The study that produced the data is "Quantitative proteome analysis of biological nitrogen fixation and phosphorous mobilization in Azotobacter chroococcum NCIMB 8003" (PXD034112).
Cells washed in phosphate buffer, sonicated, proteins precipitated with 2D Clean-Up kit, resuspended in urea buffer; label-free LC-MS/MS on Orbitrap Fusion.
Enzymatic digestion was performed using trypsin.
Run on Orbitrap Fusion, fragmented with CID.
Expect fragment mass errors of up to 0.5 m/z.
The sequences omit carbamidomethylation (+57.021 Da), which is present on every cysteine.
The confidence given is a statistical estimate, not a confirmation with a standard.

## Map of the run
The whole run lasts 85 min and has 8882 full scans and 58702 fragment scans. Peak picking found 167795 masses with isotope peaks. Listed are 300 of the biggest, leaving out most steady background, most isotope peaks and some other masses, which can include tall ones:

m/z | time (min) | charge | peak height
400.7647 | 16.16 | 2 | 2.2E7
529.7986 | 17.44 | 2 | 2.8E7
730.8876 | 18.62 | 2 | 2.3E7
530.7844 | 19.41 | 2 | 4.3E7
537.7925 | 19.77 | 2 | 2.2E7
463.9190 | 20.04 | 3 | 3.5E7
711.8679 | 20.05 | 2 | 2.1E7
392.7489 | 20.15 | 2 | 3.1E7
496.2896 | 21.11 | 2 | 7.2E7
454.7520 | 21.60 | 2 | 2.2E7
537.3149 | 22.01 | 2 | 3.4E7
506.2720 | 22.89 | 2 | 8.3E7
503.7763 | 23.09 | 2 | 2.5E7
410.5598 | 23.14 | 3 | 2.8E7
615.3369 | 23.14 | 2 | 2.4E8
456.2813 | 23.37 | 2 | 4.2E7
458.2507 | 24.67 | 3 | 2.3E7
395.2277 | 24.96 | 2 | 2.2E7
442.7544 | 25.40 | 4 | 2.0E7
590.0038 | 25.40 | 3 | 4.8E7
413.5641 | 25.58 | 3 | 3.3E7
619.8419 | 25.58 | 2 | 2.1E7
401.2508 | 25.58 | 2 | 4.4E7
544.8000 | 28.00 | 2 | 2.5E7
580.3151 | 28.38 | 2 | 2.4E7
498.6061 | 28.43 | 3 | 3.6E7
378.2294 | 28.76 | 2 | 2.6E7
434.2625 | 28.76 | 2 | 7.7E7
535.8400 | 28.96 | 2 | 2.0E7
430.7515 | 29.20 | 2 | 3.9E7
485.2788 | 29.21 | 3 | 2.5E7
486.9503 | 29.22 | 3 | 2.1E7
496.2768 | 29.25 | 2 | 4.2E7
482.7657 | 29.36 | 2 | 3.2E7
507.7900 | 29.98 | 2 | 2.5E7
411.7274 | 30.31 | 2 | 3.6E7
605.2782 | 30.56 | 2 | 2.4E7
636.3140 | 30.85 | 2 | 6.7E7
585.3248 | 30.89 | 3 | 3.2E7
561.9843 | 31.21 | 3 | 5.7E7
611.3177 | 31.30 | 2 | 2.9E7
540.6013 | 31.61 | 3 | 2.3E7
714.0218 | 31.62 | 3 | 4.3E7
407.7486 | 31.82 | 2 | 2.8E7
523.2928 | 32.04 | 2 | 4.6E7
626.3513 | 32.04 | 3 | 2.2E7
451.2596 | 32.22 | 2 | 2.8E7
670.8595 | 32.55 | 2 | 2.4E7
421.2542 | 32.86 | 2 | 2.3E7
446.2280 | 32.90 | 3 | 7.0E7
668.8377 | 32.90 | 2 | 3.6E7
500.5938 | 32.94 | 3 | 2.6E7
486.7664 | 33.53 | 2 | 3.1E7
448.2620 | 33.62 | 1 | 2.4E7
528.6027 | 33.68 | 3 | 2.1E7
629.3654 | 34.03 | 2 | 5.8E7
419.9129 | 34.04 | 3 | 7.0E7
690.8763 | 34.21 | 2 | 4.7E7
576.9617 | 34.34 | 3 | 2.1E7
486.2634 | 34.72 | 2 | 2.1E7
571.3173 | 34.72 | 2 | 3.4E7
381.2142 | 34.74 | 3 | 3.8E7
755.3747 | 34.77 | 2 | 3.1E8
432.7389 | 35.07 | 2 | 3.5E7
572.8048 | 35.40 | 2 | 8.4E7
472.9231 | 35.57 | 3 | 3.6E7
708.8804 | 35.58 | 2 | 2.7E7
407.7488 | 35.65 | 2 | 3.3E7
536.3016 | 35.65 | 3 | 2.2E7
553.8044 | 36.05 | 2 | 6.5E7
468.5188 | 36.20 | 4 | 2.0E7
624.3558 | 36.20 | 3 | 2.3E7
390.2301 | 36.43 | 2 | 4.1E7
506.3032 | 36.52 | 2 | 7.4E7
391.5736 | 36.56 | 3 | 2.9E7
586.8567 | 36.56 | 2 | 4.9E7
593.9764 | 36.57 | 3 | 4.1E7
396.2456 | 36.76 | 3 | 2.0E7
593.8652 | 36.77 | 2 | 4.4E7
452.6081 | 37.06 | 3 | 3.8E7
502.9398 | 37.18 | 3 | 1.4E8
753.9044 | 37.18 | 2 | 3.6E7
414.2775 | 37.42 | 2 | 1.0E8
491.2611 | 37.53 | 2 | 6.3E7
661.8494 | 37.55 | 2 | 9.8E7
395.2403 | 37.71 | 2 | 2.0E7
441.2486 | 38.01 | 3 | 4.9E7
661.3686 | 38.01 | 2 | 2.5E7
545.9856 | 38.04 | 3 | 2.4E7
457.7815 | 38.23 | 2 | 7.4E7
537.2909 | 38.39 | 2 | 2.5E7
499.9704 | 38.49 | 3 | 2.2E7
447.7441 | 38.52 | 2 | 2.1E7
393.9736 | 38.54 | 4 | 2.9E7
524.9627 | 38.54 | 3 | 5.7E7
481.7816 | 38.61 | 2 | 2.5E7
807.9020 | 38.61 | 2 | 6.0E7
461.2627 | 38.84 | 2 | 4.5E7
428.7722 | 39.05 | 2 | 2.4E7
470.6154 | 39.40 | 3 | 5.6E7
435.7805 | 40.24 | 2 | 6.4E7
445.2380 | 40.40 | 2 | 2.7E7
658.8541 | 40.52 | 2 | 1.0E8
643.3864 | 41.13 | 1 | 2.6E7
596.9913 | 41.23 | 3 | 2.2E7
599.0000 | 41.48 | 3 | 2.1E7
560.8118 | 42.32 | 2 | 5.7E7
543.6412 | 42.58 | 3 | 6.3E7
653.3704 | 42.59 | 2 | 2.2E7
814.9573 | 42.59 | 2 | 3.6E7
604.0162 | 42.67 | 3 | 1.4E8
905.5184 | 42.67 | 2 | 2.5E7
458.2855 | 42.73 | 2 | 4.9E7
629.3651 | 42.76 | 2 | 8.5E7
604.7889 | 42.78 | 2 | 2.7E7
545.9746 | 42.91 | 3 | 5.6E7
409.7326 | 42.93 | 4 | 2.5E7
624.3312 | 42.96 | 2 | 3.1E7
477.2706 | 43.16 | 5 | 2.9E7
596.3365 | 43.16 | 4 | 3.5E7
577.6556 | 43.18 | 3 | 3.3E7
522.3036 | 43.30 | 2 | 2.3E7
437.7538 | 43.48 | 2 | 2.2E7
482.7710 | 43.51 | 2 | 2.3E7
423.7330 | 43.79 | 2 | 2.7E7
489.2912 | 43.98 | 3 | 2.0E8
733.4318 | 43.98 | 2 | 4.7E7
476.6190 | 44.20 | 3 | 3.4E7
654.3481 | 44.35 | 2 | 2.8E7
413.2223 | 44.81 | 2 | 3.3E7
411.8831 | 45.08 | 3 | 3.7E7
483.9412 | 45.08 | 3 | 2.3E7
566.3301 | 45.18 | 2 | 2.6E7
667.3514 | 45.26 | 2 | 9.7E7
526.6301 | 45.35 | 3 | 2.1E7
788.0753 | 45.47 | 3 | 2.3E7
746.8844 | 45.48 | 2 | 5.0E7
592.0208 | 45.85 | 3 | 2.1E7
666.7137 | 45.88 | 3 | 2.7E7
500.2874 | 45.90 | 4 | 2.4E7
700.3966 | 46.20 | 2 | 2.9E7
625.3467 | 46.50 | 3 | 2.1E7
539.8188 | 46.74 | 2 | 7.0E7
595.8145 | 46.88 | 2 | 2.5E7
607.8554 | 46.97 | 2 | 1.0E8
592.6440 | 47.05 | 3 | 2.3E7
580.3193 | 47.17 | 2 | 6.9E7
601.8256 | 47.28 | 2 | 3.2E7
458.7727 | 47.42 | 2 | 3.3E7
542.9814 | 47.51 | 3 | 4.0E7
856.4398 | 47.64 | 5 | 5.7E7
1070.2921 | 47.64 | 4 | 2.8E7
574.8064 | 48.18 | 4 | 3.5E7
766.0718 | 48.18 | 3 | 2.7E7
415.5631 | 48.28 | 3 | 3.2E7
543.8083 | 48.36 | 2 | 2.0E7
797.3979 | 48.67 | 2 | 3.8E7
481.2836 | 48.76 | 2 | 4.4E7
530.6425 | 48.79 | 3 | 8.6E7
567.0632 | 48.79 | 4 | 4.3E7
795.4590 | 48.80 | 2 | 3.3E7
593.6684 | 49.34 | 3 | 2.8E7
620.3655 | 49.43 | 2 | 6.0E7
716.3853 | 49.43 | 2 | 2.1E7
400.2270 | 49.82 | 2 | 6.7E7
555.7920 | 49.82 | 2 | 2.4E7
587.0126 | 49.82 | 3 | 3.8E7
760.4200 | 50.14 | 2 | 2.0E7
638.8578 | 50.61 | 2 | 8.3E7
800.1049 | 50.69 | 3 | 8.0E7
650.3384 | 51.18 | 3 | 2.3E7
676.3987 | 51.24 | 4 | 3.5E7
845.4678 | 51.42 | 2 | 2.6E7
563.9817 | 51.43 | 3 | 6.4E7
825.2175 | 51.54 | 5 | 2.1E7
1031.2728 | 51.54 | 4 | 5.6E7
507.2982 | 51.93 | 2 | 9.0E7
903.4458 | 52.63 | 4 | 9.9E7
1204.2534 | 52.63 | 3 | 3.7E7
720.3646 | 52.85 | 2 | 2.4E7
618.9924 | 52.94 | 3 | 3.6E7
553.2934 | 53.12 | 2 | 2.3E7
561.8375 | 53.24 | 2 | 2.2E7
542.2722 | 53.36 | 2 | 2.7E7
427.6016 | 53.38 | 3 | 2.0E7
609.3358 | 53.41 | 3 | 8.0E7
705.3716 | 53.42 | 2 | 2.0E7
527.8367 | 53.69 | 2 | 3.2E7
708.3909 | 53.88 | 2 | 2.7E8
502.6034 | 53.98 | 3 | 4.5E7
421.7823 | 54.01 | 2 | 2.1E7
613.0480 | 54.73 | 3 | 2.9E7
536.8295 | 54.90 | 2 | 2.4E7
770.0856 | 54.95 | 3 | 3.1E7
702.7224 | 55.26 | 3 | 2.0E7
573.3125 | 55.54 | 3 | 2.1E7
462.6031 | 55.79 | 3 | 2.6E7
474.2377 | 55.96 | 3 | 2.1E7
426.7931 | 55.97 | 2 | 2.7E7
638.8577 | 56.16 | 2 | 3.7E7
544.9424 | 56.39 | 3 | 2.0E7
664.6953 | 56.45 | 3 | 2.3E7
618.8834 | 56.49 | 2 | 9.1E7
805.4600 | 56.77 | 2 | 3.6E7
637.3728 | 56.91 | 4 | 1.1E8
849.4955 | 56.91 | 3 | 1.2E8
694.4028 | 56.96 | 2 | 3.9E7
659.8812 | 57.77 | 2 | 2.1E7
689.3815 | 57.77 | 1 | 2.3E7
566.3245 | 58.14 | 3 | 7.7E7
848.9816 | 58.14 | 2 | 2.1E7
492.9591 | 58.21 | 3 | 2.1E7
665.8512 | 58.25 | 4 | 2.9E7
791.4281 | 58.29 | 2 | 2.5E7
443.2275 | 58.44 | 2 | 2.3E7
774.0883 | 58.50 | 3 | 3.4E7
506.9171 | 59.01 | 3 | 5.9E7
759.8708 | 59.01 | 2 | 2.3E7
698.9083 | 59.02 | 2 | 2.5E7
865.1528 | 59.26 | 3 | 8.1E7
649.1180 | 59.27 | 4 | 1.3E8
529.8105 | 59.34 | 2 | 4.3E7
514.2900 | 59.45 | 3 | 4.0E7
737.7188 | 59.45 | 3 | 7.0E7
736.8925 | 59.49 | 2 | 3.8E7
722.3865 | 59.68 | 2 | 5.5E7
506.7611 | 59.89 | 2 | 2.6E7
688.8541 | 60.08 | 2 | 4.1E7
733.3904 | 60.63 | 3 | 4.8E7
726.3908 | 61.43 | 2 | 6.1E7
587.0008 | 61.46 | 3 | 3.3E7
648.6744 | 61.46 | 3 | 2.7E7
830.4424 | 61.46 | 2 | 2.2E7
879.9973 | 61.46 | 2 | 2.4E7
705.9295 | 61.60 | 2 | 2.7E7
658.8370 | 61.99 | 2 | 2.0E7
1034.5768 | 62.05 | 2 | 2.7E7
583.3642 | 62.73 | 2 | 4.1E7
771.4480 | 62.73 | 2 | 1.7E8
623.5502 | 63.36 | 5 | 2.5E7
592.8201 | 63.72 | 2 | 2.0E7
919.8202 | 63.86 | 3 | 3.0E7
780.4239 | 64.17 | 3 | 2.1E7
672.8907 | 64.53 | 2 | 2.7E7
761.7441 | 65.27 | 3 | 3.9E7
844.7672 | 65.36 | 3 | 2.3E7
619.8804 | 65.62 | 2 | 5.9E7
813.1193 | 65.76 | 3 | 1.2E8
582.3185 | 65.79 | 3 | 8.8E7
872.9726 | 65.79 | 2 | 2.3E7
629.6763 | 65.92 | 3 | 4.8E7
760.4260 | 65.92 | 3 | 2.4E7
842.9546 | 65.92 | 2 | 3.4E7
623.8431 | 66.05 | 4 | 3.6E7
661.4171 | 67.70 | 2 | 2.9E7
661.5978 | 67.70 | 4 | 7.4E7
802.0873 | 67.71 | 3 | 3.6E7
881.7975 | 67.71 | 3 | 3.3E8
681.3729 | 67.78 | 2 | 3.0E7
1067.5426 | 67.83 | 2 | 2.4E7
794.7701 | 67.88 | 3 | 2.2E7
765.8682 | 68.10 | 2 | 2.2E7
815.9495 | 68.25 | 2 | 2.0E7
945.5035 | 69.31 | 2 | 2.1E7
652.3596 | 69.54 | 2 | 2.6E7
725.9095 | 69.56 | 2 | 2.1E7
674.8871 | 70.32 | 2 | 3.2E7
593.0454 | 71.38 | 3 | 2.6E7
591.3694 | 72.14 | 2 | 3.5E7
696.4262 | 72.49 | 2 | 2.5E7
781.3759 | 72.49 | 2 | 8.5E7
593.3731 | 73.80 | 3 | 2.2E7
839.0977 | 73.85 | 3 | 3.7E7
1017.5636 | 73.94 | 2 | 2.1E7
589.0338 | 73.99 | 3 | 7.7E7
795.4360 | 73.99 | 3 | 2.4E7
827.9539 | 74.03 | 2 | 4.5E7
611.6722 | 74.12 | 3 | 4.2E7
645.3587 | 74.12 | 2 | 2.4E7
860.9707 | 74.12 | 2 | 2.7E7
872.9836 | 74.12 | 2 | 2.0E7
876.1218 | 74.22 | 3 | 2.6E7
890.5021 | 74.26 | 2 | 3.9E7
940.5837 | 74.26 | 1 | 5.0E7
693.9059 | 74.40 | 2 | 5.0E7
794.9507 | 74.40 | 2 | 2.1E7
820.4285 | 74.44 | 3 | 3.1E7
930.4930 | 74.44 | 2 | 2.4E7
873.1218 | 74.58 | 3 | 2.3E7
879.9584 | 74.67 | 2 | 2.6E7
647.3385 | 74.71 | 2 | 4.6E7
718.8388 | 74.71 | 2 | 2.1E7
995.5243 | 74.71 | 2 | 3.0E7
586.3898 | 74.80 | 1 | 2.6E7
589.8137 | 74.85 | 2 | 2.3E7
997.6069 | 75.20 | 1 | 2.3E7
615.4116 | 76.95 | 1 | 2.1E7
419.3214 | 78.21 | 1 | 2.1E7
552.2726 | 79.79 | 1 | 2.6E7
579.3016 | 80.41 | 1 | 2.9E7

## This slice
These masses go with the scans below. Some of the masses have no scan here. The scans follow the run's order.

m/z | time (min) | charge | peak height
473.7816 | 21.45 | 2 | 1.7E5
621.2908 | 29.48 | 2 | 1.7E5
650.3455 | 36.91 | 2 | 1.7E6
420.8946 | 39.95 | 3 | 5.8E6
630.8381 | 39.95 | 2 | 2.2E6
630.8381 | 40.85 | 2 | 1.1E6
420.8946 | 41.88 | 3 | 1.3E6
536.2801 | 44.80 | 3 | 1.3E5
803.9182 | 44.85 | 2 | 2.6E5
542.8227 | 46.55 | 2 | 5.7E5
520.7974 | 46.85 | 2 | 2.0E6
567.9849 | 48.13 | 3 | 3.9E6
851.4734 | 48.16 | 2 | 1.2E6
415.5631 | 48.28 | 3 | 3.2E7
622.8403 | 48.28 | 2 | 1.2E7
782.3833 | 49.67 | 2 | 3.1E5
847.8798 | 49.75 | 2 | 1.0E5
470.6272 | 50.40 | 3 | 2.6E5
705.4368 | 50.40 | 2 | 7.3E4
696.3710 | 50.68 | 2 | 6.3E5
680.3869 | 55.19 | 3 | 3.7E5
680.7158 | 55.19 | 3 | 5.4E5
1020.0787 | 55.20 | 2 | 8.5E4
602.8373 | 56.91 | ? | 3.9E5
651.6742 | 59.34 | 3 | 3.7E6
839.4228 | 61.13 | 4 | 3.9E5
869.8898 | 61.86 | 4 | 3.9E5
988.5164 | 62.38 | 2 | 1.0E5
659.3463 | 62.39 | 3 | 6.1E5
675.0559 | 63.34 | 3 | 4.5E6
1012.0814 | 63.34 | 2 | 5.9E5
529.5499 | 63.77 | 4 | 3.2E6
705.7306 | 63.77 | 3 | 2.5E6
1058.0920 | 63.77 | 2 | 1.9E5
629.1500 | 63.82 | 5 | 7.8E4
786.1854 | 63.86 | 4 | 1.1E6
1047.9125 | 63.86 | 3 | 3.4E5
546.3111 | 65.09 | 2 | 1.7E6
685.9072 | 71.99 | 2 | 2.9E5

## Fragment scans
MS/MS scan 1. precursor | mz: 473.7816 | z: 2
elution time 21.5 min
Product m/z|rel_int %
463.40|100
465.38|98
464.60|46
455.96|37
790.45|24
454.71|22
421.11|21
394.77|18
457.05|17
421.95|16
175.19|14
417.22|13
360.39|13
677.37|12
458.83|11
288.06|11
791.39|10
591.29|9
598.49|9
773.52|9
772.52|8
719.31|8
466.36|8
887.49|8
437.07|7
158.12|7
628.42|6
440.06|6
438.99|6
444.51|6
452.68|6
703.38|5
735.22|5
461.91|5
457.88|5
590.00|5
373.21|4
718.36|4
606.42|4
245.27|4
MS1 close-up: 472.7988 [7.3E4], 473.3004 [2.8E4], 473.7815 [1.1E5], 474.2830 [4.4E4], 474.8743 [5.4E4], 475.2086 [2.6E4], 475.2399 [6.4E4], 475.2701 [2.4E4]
Call: RIALSGSSR [near certain]
Fragment ions: 158.12 [y1-NH3], 175.19 [y1], 245.27 [y2-NH3], 598.49 [b6], 606.42 [y6], 677.37 [y7], 772.52 [b8], 773.52 [y8-NH3], 790.45 [y8], 791.39 [y8 13C]

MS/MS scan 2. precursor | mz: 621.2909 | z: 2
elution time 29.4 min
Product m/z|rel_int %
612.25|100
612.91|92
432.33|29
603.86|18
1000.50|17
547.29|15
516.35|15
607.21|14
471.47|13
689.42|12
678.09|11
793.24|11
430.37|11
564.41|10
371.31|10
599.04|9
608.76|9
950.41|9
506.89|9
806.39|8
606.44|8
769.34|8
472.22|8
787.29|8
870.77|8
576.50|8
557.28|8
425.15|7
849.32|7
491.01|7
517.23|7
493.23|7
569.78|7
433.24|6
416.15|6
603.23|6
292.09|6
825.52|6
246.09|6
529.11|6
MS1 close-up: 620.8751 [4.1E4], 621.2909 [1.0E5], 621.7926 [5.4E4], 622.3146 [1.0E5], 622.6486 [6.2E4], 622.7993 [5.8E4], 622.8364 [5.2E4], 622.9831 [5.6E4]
Call: QYTCAADSVAR [near certain]
Fragment ions: 246.09 [y2], 292.09 [b2], 425.15 [y8++], 432.33 [y4], 433.24 [y4 13C], 547.29 [y5], 557.28 [y10++], 606.44 [b5-H2O], 607.21 [b5-NH3], 612.25 [p-H2O++], 689.42 [y7], 793.24 [b7-NH3], 849.32 [y8], 950.41 [y9]

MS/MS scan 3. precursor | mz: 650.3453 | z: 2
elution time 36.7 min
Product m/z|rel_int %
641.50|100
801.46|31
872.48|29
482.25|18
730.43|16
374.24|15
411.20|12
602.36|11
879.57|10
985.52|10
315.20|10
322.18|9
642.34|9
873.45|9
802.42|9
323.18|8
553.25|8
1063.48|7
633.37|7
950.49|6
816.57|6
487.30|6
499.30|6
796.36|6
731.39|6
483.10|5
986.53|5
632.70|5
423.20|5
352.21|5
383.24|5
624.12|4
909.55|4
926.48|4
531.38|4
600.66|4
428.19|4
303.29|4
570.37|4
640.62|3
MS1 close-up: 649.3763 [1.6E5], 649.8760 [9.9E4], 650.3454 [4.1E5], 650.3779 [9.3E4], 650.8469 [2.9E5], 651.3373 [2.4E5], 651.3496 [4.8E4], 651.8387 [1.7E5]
Call: QGEIAAQDIAQR [near certain]
Fragment ions: 303.29 [y2], 315.20 [b3], 374.24 [y3], 411.20 [b4-NH3], 428.19 [b4], 482.25 [b5-NH3], 483.10 [b5-NH3 13C], 487.30 [y4], 499.30 [b5], 553.25 [b6-NH3], 570.37 [b6], 602.36 [y5], 641.50 [p-H2O++], 730.43 [y6], 731.39 [y6 13C], 796.36 [b8-NH3], 801.46 [y7], 802.42 [y7 13C], 872.48 [y8], 873.45 [y8 13C], 909.55 [b9-NH3], 926.48 [b9], 985.52 [y9], 986.53 [y9 13C]

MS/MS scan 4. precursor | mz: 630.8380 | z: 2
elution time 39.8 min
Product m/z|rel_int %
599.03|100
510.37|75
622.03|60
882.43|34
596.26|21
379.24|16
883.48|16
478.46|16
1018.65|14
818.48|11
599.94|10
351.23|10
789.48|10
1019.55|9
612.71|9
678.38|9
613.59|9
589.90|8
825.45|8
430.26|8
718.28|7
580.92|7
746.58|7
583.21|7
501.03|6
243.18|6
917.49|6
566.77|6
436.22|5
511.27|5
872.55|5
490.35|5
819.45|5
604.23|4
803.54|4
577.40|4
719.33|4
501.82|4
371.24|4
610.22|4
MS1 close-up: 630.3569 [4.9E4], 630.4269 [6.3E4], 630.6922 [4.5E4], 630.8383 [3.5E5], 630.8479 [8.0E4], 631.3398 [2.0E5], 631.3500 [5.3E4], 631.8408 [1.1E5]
Call: AGIHGFTM[Oxidation]ALAR [near certain]
Fragment ions: 351.23 [a4], 379.24 [b4], 430.26 [y4], 436.22 [b5], 510.37 [y9++], 566.77 [y10++], 577.40 [y5], 583.21 [b6], 622.03 [p-H2O++], 678.38 [y6], 825.45 [y7], 882.43 [y8], 883.48 [y8 13C], 1019.55 [y9]

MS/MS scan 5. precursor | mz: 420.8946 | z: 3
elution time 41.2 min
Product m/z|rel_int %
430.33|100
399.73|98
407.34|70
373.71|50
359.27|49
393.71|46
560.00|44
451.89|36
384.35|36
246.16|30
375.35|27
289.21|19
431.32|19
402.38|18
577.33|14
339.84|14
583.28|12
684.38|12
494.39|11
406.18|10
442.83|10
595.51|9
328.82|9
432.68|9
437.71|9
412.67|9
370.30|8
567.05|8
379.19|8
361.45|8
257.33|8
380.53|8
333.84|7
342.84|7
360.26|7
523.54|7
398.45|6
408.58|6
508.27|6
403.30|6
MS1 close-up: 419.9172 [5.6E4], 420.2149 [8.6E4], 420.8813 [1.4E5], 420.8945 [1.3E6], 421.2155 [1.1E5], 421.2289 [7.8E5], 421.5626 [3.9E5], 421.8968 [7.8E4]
The same neutral mass as scan 4, in a different charge state. Shared peaks include scan 4's b4, b6, y4, y5 and y10++.
Call: AGIHGFTM[Oxidation]ALAR [near certain]
Fragment ions: 246.16 [y2], 289.21 [y5++], 333.84 [b7-H2O++], 339.84 [y6++], 342.84 [b7++], 359.27 [y3], 360.26 [y3 13C], 379.19 [b4], 407.34 [b8-H2O++], 430.33 [y4], 431.32 [y4 13C], 442.83 [b9-H2O++], 451.89 [b9++], 508.27 [b10++], 567.05 [y10++], 577.33 [y5], 583.28 [b6], 595.51 [y11++], 684.38 [b7]

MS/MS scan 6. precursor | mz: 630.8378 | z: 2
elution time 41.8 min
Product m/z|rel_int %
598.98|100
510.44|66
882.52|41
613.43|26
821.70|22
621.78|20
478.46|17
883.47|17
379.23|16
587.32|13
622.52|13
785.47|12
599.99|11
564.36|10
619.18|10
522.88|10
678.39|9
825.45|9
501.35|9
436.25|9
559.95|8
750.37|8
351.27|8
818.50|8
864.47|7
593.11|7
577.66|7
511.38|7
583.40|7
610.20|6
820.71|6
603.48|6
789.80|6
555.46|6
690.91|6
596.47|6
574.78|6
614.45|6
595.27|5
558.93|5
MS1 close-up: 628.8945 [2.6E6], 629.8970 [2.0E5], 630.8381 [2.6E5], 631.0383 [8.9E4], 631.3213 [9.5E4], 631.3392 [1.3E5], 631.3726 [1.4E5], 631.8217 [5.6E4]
The same precursor as scan 4, but 2 min later. Shared peaks include that scan's b4, b5, b6, y6, y7, y8 and y9++.
Call: AGIHGFTM[Oxidation]ALAR [near certain]
Fragment ions: 351.27 [a4], 379.23 [b4], 436.25 [b5], 510.44 [y9++], 583.40 [b6], 595.27 [y11++], 621.78 [p-H2O++], 678.39 [y6], 825.45 [y7], 864.47 [y8-H2O], 882.52 [y8], 883.47 [y8 13C]

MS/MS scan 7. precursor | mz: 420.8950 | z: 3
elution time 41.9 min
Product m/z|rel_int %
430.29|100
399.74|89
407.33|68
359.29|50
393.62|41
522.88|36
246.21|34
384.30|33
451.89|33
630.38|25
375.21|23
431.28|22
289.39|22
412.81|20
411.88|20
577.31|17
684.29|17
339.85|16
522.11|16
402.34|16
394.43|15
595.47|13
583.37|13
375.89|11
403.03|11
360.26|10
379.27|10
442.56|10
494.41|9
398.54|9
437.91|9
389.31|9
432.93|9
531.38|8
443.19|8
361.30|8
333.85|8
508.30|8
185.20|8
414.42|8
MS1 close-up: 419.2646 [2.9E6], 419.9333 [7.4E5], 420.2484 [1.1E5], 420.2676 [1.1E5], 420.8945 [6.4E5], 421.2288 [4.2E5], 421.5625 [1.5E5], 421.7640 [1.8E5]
Same precursor as scan 5. The peaks in common include scan 5's b10++, y2, y3, y4, y5, y5++, y6++ and y11++.
Call: AGIHGFTM[Oxidation]ALAR [near certain]
Fragment ions: 246.21 [y2], 289.39 [y5++], 339.85 [y6++], 359.29 [y3], 360.26 [y3 13C], 379.27 [b4], 407.33 [b8-H2O++], 430.29 [y4], 431.28 [y4 13C], 451.89 [b9++], 508.30 [b10++], 577.31 [y5], 583.37 [b6], 595.47 [y11++], 684.29 [b7]

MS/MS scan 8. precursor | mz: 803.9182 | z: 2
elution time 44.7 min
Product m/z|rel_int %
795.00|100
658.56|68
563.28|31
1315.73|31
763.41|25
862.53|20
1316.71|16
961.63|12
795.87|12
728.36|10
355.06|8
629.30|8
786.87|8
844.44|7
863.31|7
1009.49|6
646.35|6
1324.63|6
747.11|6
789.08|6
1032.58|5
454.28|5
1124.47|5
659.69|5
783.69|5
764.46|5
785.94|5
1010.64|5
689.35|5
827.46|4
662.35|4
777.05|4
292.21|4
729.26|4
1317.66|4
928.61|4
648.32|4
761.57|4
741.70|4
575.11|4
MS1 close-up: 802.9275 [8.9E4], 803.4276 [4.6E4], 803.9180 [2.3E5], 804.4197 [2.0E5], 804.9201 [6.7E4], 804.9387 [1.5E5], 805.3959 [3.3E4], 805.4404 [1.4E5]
Call: QYPGEAVVTVGGQSSK [very likely]
Fragment ions: 292.21 [b2], 563.28 [y6], 629.30 [b6-NH3], 646.35 [b6], 658.56 [y14++], 662.35 [y7], 728.36 [b7-NH3], 729.26 [b7-NH3 13C], 763.41 [y8], 764.46 [y8 13C], 795.00 [p-H2O++], 827.46 [b8-NH3], 862.53 [y9], 928.61 [b9-NH3], 961.63 [y10], 1032.58 [y11], 1315.73 [y14], 1316.71 [y14 13C]

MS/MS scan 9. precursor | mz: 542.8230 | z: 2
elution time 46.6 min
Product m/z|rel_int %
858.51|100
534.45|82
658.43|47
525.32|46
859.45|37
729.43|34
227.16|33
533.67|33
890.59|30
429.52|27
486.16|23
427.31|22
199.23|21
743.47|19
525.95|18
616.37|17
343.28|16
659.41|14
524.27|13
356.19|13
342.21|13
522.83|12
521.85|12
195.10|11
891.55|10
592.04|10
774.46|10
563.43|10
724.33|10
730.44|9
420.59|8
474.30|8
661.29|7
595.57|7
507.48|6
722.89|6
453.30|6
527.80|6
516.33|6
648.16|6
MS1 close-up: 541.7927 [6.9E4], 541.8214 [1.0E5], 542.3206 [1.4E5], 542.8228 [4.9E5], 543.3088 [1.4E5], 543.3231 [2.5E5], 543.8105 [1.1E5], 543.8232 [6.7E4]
Call: LLEAPEATLK [near certain]
Fragment ions: 199.23 [a2], 227.16 [b2], 343.28 [y3-H2O], 356.19 [b3], 427.31 [b4], 524.27 [b5], 533.67 [p-H2O++], 658.43 [y6], 659.41 [y6 13C], 724.33 [b7], 729.43 [y7], 730.44 [y7 13C], 858.51 [y8], 859.45 [y8 13C]

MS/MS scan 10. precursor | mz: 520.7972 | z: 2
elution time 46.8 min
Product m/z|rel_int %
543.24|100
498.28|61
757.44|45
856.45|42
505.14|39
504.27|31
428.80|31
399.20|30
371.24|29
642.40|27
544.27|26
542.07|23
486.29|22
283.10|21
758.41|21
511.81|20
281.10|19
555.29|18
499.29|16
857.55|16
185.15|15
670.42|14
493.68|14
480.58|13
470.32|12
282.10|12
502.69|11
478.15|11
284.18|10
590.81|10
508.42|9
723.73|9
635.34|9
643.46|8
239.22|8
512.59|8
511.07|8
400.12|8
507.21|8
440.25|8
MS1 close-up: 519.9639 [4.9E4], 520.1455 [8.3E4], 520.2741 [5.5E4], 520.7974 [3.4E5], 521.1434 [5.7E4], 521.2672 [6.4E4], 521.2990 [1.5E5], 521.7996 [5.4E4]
Call: LAVDVGDPVR [near certain]
Fragment ions: 185.15 [b2], 284.18 [b3], 371.24 [y3], 399.20 [b4], 400.12 [b4 13C], 428.80 [y8++], 470.32 [a5], 486.29 [y4], 498.28 [b5], 499.29 [b5 13C], 511.81 [p-H2O++], 543.24 [y5], 544.27 [y5 13C], 555.29 [b6], 642.40 [y6], 643.46 [y6 13C], 670.42 [b7], 757.44 [y7], 758.41 [y7 13C], 856.45 [y8], 857.55 [y8 13C]

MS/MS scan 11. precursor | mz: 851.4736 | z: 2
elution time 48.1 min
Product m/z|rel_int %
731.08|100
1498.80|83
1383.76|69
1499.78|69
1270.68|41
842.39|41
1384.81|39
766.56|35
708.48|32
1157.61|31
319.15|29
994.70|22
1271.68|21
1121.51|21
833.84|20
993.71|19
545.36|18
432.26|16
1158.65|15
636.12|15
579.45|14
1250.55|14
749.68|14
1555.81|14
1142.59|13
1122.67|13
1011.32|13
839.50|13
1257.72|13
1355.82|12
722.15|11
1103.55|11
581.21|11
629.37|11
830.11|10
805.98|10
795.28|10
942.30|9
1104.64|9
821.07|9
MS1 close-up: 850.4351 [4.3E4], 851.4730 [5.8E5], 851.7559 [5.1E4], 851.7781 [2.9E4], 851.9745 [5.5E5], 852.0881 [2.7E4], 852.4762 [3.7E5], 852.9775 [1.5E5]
Call: LGAPIEQREYLIDGK [near certain]
Fragment ions: 319.15 [y3], 432.26 [y4], 545.36 [y5], 579.45 [b10++], 581.21 [b6], 636.12 [b11++], 708.48 [y6], 731.08 [y12++], 766.56 [y13++], 842.39 [p-H2O++], 993.71 [y8], 1103.55 [y9-H2O], 1104.64 [y9-H2O 13C], 1121.51 [y9], 1122.67 [y9 13C], 1157.61 [b10], 1158.65 [b10 13C], 1250.55 [y10], 1270.68 [b11], 1271.68 [b11 13C], 1355.82 [a12], 1383.76 [b12], 1384.81 [b12 13C], 1498.80 [b13], 1499.78 [b13 13C], 1555.81 [b14]

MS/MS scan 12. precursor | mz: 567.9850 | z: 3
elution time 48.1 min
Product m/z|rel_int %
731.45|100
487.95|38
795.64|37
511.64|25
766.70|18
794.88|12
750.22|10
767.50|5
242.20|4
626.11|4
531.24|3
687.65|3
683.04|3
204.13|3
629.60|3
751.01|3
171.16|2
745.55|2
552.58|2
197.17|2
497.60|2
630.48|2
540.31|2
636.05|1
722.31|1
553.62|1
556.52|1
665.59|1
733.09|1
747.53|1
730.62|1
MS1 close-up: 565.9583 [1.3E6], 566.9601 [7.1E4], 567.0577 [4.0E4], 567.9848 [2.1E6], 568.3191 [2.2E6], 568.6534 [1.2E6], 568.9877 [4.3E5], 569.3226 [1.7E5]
Call: LGAPIEQREYLIDGK [near certain]
Fragment ions: 171.16 [b2], 204.13 [y2], 242.20 [b3], 487.95 [y12+++], 511.64 [y13+++], 626.11 [y10++], 750.22 [b13++], 766.70 [y13++], 794.88 [y14++]

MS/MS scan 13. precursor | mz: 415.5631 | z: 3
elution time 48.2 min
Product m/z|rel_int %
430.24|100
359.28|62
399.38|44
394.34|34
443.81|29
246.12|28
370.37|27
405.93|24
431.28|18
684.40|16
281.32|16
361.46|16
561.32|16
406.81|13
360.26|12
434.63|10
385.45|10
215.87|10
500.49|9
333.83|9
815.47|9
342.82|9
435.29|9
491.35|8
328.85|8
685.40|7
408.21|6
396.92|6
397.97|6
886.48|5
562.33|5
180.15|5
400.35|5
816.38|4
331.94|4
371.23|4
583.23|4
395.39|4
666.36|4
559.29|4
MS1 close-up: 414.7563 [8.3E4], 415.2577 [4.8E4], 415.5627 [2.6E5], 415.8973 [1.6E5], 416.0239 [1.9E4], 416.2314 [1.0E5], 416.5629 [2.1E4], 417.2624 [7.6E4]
Against scan 4, the neutral mass is about 15.99 Da lighter. Recurring here: that scan's b6 and y4. Shifted by that mass: that scan's y5 to 561.32.
Call: AGIHGFTMALAR [near certain]
Fragment ions: 180.15 [y3++], 215.87 [y4++], 246.12 [y2], 281.32 [y5++], 331.94 [y6++], 333.83 [b7-H2O++], 342.82 [b7++], 359.28 [y3], 360.26 [y3 13C], 399.38 [b8-H2O++], 430.24 [y4], 431.28 [y4 13C], 434.63 [b9-H2O++], 443.81 [b9++], 491.35 [b10-H2O++], 500.49 [b10++], 559.29 [y10++], 561.32 [y5], 562.33 [y5 13C], 583.23 [b6], 666.36 [b7-H2O], 684.40 [b7], 685.40 [b7 13C], 815.47 [b8], 816.38 [b8 13C], 886.48 [b9]

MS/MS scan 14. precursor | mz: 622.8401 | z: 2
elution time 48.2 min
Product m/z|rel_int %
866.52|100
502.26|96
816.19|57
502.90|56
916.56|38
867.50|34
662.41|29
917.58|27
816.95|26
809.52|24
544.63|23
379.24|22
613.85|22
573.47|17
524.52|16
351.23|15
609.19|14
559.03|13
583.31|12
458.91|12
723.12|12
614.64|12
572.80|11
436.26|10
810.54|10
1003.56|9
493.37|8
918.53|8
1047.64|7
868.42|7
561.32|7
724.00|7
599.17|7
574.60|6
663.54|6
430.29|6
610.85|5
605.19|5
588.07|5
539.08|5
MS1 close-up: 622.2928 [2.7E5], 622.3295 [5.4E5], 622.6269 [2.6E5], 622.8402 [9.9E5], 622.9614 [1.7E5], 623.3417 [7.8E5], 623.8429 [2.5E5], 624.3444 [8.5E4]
Same neutral mass as scan 13, at another charge and at about the same time. The peaks in common include scan 13's b6, y4, y5 and y10++.
Call: AGIHGFTMALAR [near certain]
Fragment ions: 351.23 [a4], 379.24 [b4], 430.29 [y4], 436.26 [b5], 493.37 [y9-H2O++], 502.26 [y9++], 559.03 [y10++], 561.32 [y5], 583.31 [b6], 613.85 [p-H2O++], 662.41 [y6], 663.54 [y6 13C], 809.52 [y7], 810.54 [y7 13C], 866.52 [y8], 867.50 [y8 13C], 1003.56 [y9]

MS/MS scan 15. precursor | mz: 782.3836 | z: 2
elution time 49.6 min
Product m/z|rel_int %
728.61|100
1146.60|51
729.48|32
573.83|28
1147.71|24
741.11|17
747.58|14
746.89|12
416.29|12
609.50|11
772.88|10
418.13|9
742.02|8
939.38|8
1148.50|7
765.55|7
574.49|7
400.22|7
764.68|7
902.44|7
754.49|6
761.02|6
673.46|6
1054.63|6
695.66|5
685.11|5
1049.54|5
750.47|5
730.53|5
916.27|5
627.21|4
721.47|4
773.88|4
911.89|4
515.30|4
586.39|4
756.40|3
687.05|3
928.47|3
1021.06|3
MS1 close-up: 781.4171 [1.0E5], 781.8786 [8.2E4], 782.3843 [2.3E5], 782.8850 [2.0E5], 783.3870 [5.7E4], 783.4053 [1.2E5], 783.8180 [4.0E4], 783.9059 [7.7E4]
Call: SSGDAPFDNSAVAAVR [near certain]
Fragment ions: 400.22 [b5-H2O], 416.29 [y4], 418.13 [b5], 573.83 [y11++], 586.39 [y6], 609.50 [y12++], 673.46 [y7], 902.44 [y9], 1146.60 [y11], 1147.71 [y11 13C], 1148.50 [b12]

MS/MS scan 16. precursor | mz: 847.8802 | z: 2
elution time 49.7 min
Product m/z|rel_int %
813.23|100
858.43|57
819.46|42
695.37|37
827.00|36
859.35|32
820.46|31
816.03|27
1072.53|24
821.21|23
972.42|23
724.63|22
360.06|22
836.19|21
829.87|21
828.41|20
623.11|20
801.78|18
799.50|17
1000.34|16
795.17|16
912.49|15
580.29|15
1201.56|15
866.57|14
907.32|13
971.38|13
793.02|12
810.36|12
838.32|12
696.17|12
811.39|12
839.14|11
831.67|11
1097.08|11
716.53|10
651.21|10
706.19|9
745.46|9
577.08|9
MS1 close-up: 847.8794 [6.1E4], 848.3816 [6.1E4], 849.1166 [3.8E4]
Call: SDYQETLYDGYGQR [near certain]
Fragment ions: 360.06 [y3], 580.29 [y5], 623.11 [b5], 695.37 [y6], 696.17 [y6 13C], 706.19 [b6-H2O], 819.46 [b7-H2O], 858.43 [y7], 859.35 [y7 13C], 971.38 [y8], 1000.34 [b8], 1072.53 [y9], 1201.56 [y10]

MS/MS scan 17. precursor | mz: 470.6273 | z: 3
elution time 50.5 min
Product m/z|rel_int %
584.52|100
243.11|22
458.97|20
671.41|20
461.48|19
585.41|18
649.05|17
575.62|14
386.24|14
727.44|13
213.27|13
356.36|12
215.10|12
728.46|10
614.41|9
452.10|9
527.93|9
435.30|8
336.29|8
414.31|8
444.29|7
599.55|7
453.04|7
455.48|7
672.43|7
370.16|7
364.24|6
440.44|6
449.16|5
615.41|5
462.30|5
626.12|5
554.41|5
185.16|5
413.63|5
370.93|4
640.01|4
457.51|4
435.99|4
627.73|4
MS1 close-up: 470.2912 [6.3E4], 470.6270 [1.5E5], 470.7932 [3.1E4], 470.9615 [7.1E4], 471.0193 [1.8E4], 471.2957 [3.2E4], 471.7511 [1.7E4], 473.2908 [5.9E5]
Call: LELNRLPSGAVLK [very likely]
Fragment ions: 215.10 [a2], 243.11 [b2], 336.29 [y7++], 356.36 [b3], 370.16 [b6++], 452.10 [b4-H2O], 527.93 [y10++], 584.52 [y11++], 649.05 [y12++], 671.41 [y7], 672.43 [y7 13C]

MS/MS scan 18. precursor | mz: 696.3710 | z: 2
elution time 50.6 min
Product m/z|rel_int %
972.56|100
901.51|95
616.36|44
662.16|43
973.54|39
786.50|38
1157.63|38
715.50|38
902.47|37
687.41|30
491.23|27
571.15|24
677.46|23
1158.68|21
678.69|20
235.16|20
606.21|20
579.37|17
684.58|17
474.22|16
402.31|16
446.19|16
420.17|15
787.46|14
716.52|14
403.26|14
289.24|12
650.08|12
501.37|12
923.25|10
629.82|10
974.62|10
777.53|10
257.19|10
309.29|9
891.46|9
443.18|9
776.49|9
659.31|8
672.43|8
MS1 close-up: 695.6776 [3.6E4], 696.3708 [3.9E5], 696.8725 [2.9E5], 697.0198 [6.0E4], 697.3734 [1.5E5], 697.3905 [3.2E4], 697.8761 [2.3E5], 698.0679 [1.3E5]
Call: YAGQADAVDVLAAK [near certain]
Fragment ions: 235.16 [b2], 289.24 [y3], 402.31 [y4], 420.17 [b4], 474.22 [b5-NH3], 491.23 [b5], 501.37 [y5], 579.37 [y12++], 606.21 [b6], 616.36 [y6], 659.31 [b7-H2O], 677.46 [b7], 687.41 [p-H2O++], 715.50 [y7], 716.52 [y7 13C], 776.49 [b8], 786.50 [y8], 787.46 [y8 13C], 891.46 [b9], 901.51 [y9], 902.47 [y9 13C], 972.56 [y10], 973.54 [y10 13C], 1157.63 [y12], 1158.68 [y12 13C]

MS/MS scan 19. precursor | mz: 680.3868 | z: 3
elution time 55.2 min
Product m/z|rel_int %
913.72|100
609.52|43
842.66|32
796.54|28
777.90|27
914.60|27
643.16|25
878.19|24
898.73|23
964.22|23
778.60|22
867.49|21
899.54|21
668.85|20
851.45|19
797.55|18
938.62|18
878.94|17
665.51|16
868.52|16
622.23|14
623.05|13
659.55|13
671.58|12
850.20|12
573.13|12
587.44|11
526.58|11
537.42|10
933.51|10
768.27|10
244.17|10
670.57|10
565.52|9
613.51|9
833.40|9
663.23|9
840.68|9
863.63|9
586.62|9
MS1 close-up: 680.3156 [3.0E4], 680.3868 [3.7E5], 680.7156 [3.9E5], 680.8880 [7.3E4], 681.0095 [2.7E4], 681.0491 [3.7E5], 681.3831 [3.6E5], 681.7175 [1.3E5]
Call: VKTQVM[Oxidation]DGLLAANPIEVPK [very likely]
Fragment ions: 244.17 [y2], 526.58 [y10++], 613.51 [b12-H2O++], 665.51 [y6-NH3], 668.85 [y13++], 670.57 [b13-H2O++], 778.60 [y7-H2O], 796.54 [y7], 797.55 [y7 13C], 867.49 [y8], 898.73 [b17++], 938.62 [y9]

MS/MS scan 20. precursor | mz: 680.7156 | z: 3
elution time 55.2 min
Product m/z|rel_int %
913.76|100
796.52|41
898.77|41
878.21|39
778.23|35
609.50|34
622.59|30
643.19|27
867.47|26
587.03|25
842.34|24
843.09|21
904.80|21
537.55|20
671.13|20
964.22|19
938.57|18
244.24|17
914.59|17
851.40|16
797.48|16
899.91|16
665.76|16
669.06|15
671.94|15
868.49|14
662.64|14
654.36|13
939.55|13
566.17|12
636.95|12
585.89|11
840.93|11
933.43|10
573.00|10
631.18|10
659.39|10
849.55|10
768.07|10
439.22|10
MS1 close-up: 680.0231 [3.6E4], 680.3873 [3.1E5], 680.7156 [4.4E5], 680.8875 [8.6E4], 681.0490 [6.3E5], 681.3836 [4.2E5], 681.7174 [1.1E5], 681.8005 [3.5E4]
Call: VKTQVM[Oxidation]DGLLAAN[Deamidated]PIEVPK [toss-up]; or VKTQ[Deamidated]VM[Oxidation]DGLLAANPIEVPK [long shot]
The fragments leave the site open.
Fragment ions, assuming the first: 244.24 [y2], 439.22 [b4-H2O], 587.03 [b11++], 622.59 [b12++], 849.55 [b16++], 851.40 [y8-NH3], 898.77 [b17++], 938.57 [b18-H2O++]

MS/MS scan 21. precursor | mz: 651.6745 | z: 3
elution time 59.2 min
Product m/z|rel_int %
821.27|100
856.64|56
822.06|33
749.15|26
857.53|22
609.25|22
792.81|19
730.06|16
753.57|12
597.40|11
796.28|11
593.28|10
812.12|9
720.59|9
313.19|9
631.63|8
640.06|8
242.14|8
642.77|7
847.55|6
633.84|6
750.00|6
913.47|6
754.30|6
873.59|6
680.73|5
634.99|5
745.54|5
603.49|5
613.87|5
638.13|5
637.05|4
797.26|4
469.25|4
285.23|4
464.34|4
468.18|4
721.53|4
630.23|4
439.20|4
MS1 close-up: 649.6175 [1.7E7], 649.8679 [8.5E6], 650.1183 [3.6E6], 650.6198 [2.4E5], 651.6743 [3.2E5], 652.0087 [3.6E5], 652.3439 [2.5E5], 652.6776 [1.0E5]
Call: AGLAGSGFVTDREVEAFAR [near certain]
Fragment ions: 242.14 [b3], 313.19 [b4], 439.20 [b6-H2O], 464.34 [y4], 593.28 [y5], 597.40 [y10++], 609.25 [y17+++], 631.63 [b13++], 720.59 [y12++], 745.54 [b15++], 749.15 [y13++], 792.81 [y14++], 812.12 [y15-H2O++], 821.27 [y7 or y15++], 856.64 [y16++]

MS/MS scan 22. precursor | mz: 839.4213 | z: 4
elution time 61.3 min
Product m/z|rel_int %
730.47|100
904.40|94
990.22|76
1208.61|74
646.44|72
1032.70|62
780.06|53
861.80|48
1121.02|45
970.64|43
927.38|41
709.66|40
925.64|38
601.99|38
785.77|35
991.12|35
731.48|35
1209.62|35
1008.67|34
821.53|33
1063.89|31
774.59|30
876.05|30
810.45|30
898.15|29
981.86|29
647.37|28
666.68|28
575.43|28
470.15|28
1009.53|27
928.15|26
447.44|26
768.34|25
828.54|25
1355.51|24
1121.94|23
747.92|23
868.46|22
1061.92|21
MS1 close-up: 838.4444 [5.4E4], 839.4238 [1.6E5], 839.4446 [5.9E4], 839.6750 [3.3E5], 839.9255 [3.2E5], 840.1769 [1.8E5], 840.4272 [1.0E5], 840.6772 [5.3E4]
Call: LFADKAPETAANFEQYVKEGHYDGTIFHR [near certain]
Fragment ions: 447.44 [b4], 575.43 [b5], 601.99 [y10++], 646.44 [b6], 647.37 [b6 13C], 666.68 [y11++], 709.66 [y17+++], 730.47 [y6], 731.48 [y6 13C], 780.06 [y13++], 828.54 [y7-NH3 or y21+++], 861.80 [y14++], 876.05 [b23+++], 898.15 [y23-H2O+++ or y23-NH3+++], 925.64 [y15++], 990.22 [y16++], 1008.67 [y8], 1009.53 [y8 13C], 1063.89 [y17++], 1121.02 [y18++], 1355.51 [y23++]

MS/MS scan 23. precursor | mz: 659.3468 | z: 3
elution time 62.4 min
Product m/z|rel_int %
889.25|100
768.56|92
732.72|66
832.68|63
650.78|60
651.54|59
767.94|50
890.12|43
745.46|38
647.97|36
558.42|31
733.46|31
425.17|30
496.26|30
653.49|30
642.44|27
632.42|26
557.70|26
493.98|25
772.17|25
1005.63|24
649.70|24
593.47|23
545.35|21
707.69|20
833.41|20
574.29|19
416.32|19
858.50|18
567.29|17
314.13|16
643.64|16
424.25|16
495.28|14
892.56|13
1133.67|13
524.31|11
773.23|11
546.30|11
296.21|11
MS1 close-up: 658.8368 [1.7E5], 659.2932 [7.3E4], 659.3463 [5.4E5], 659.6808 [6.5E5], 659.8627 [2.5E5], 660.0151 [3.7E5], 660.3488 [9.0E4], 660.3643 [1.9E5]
Call: QALEAYWQGRLDEAGLR [near certain]
Fragment ions: 296.21 [b3-NH3], 416.32 [y4], 424.25 [b4-H2O], 425.17 [b4-NH3], 493.98 [y9++], 495.28 [b5-H2O], 524.31 [b9++], 545.35 [y5], 557.70 [y10++], 593.47 [b10-H2O++ or y15+++], 650.78 [y11++], 653.49 [p-H2O+++], 707.69 [b12-H2O++ or b12-NH3++], 732.72 [y12++], 767.94 [y13++], 832.68 [y14++], 889.25 [y15++], 892.56 [b16-H2O++]

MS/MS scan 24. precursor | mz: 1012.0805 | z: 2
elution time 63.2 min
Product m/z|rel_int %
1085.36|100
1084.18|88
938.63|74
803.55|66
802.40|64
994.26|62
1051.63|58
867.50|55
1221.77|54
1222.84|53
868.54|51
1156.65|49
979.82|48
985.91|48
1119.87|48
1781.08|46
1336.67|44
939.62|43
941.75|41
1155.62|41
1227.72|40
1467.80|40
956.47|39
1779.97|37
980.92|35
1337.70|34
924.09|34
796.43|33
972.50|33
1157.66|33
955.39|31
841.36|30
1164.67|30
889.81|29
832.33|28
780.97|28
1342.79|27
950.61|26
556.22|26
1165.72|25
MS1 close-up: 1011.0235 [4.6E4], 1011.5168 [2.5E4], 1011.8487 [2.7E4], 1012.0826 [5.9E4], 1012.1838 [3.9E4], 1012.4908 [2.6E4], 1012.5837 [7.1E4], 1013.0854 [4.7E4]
Compared with scan 19, this peptide measures about 15.99 Da lighter. Recurring here: that scan's y7, y8 and y9.
Call: VKTQVMDGLLAANPIEVPK [near certain]
Fragment ions: 556.22 [b5], 796.43 [y7], 802.40 [b7], 841.36 [b8-H2O or b16++], 867.50 [y8], 938.63 [y9], 939.62 [y9 13C], 972.50 [b9], 1051.63 [y10], 1156.65 [b11], 1157.66 [b11 13C], 1164.67 [y11], 1165.72 [y11 13C], 1221.77 [y12], 1227.72 [b12], 1336.67 [y13], 1337.70 [y13 13C], 1467.80 [y14], 1779.97 [b17], 1781.08 [b17 13C]

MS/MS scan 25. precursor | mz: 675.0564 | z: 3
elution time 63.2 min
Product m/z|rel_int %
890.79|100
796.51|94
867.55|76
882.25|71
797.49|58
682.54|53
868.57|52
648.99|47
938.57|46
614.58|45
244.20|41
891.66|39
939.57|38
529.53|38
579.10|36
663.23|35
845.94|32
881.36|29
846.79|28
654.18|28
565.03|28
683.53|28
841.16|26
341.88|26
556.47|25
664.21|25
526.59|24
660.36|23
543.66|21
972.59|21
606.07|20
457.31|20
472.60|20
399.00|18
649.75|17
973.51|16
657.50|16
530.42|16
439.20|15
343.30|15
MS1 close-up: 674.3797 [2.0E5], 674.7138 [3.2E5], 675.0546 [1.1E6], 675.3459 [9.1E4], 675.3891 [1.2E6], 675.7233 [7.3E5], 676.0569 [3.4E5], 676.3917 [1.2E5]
The same neutral mass as scan 24, at another charge and at about the same time. Recurring here: scan 24's b5, b9, y7, y8 and y9.
Call: VKTQVMDGLLAANPIEVPK [near certain]
Fragment ions: 244.20 [y2], 341.88 [y6++], 343.30 [y3], 399.00 [y7++], 457.31 [b4], 526.59 [y10++], 543.66 [b10++], 556.47 [b5], 579.10 [b11++], 614.58 [b12++], 682.54 [y6], 683.53 [y6 13C], 796.51 [y7], 797.49 [y7 13C], 841.16 [b16++], 867.55 [y8], 868.57 [y8 13C], 890.79 [b17++], 938.57 [y9], 972.59 [b9], 973.51 [b9 13C]

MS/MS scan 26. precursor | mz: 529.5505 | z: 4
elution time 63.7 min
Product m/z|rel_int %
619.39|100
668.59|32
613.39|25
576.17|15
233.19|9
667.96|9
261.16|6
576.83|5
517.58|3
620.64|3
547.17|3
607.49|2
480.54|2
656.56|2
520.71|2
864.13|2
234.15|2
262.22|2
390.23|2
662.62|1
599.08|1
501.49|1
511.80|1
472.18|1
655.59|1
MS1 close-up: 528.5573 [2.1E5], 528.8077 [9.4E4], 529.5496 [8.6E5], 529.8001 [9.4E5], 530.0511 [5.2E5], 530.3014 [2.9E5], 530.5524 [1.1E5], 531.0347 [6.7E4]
Call: IFESAEELYKLQFKTLR [near certain]
Fragment ions: 233.19 [a2], 261.16 [b2], 480.54 [y11+++], 547.17 [y13+++], 576.17 [y14+++], 613.39 [y15-H2O+++ or y15-NH3+++], 619.39 [y15+++], 667.96 [y16+++]

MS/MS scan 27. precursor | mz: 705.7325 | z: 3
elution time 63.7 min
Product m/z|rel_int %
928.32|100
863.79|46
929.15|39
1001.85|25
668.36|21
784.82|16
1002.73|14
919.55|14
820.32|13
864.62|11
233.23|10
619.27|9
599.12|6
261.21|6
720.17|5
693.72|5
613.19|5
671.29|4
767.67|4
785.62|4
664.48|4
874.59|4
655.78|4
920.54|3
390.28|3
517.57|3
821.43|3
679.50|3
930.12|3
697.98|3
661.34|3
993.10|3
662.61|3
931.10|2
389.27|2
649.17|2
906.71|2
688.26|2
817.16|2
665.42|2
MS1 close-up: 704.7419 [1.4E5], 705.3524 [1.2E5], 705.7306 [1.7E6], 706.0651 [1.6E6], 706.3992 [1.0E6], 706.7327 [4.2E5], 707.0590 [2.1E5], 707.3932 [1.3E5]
The same neutral mass as scan 26, at another charge and at about the same time. Shared peaks include scan 26's b2, y15+++ and y16+++.
Call: IFESAEELYKLQFKTLR [near certain]
Fragment ions: 233.23 [a2], 261.21 [b2], 389.27 [y3], 390.28 [b3], 599.12 [y9++], 619.27 [y15+++], 655.78 [y10++], 664.48 [y5], 665.42 [y5 13C], 668.36 [y16+++], 720.17 [y11++], 784.82 [y12++], 820.32 [y13++], 863.79 [y14++], 919.55 [b8], 920.54 [b8 13C], 928.32 [y15++], 1001.85 [y16++]

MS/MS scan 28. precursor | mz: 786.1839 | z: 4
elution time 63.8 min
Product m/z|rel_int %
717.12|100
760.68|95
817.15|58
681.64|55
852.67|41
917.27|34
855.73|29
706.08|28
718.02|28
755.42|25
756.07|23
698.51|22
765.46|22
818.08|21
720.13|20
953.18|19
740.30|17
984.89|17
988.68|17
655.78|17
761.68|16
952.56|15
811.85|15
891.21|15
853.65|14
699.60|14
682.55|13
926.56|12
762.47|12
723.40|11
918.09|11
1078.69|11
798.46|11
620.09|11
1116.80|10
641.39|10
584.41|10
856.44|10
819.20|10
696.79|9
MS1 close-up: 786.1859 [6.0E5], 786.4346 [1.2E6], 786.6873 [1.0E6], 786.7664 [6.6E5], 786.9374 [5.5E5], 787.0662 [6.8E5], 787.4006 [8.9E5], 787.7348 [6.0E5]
Call: KALELAQGVGEAAAEALSAPQEAPVPAAEKPK [very likely]
Fragment ions: 584.41 [b12++], 620.09 [b13++], 681.64 [y13++], 717.12 [y14++], 723.40 [y7-NH3], 740.30 [y7], 755.42 [b16++], 760.68 [y15++], 811.85 [b17++], 817.15 [y16++], 852.67 [y17++], 855.73 [b18++], 891.21 [b19++], 917.27 [y18++], 952.56 [y19++], 1116.80 [y23++]

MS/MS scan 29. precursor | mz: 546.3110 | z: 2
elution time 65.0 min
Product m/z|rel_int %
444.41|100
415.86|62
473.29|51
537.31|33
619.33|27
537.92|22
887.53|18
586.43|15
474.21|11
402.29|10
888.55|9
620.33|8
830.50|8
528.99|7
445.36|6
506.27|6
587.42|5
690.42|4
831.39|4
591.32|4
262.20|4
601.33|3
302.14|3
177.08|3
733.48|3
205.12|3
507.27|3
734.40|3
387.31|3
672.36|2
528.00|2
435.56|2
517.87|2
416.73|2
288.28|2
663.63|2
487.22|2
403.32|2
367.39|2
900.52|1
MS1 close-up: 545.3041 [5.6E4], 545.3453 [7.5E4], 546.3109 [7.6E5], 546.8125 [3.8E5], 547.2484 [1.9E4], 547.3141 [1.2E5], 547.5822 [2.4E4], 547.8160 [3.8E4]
Call: GFGPFIANLR [near certain]
Fragment ions: 177.08 [a2], 205.12 [b2], 262.20 [b3], 288.28 [y2], 402.29 [y3], 403.32 [y3 13C], 415.86 [y7++], 444.41 [y8++], 473.29 [y4], 474.21 [y4 13C], 506.27 [b5], 517.87 [y9++], 537.31 [p-H2O++], 586.43 [y5], 587.42 [y5 13C], 591.32 [a6], 601.33 [b6-H2O], 619.33 [b6], 620.33 [b6 13C], 672.36 [b7-H2O], 690.42 [b7], 733.48 [y6], 830.50 [y7], 831.39 [y7 13C], 887.53 [y8], 888.55 [y8 13C], 900.52 [b9-NH3]

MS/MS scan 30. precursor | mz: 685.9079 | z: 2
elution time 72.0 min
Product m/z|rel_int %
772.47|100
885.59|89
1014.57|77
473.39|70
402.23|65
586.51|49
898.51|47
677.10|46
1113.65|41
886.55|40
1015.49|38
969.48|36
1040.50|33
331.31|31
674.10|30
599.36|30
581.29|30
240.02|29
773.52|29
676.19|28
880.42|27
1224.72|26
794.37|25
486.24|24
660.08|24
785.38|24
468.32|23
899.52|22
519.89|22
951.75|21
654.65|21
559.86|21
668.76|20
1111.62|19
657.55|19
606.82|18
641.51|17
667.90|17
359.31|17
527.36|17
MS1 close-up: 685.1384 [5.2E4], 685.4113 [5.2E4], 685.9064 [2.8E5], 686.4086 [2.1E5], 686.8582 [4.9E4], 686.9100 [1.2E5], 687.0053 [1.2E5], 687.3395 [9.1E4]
Call: GTVVEIDALAAAIK [near certain]
Fragment ions: 240.02 [b3-H2O], 331.31 [y3], 402.23 [y4], 468.32 [b5-H2O], 473.39 [y5], 486.24 [b5], 581.29 [b6-H2O], 586.51 [y6], 599.36 [b6], 606.82 [y12++], 657.55 [y13++ or y7], 677.10 [p-H2O++], 772.47 [y8], 773.52 [y8 13C], 785.38 [b8], 880.42 [b9-H2O], 885.59 [y9], 886.55 [y9 13C], 898.51 [b9], 899.52 [b9 13C], 969.48 [b10], 1014.57 [y10], 1015.49 [y10 13C], 1040.50 [b11], 1111.62 [b12], 1113.65 [y11], 1224.72 [b13]

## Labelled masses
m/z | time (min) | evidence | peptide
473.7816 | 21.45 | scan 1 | RIALSGSSR
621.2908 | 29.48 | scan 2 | QYTCAADSVAR
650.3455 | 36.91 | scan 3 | QGEIAAQDIAQR
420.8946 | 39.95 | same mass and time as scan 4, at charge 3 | AGIHGFTM[Oxidation]ALAR
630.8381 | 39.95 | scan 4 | AGIHGFTM[Oxidation]ALAR
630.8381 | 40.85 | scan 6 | AGIHGFTM[Oxidation]ALAR
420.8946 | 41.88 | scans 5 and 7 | AGIHGFTM[Oxidation]ALAR
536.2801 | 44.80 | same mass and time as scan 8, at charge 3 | QYPGEAVVTVGGQSSK
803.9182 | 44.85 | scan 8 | QYPGEAVVTVGGQSSK
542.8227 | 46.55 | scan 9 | LLEAPEATLK
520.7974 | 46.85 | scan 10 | LAVDVGDPVR
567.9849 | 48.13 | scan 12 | LGAPIEQREYLIDGK
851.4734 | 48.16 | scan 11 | LGAPIEQREYLIDGK
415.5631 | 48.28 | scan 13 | AGIHGFTMALAR
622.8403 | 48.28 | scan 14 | AGIHGFTMALAR
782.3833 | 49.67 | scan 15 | SSGDAPFDNSAVAAVR
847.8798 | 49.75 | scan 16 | SDYQETLYDGYGQR
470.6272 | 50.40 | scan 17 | LELNRLPSGAVLK
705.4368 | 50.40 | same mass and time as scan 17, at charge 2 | LELNRLPSGAVLK
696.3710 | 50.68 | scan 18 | YAGQADAVDVLAAK
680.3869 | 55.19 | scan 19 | VKTQVM[Oxidation]DGLLAANPIEVPK
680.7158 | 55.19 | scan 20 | VKTQVM[Oxidation]DGLLAAN[Deamidated]PIEVPK (uncertain)
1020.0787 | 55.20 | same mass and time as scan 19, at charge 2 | VKTQVM[Oxidation]DGLLAANPIEVPK
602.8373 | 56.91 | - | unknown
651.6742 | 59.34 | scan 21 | AGLAGSGFVTDREVEAFAR
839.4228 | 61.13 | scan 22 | LFADKAPETAANFEQYVKEGHYDGTIFHR
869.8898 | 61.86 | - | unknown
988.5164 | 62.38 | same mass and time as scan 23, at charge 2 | QALEAYWQGRLDEAGLR
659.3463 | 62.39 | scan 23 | QALEAYWQGRLDEAGLR
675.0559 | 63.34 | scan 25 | VKTQVMDGLLAANPIEVPK
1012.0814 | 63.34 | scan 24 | VKTQVMDGLLAANPIEVPK
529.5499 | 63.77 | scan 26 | IFESAEELYKLQFKTLR
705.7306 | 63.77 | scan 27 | IFESAEELYKLQFKTLR
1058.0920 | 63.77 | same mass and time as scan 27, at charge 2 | IFESAEELYKLQFKTLR
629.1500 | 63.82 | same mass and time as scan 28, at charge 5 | KALELAQGVGEAAAEALSAPQEAPVPAAEKPK
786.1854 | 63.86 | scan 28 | KALELAQGVGEAAAEALSAPQEAPVPAAEKPK
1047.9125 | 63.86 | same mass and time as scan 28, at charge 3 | KALELAQGVGEAAAEALSAPQEAPVPAAEKPK
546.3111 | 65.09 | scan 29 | GFGPFIANLR
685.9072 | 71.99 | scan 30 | GTVVEIDALAAAIK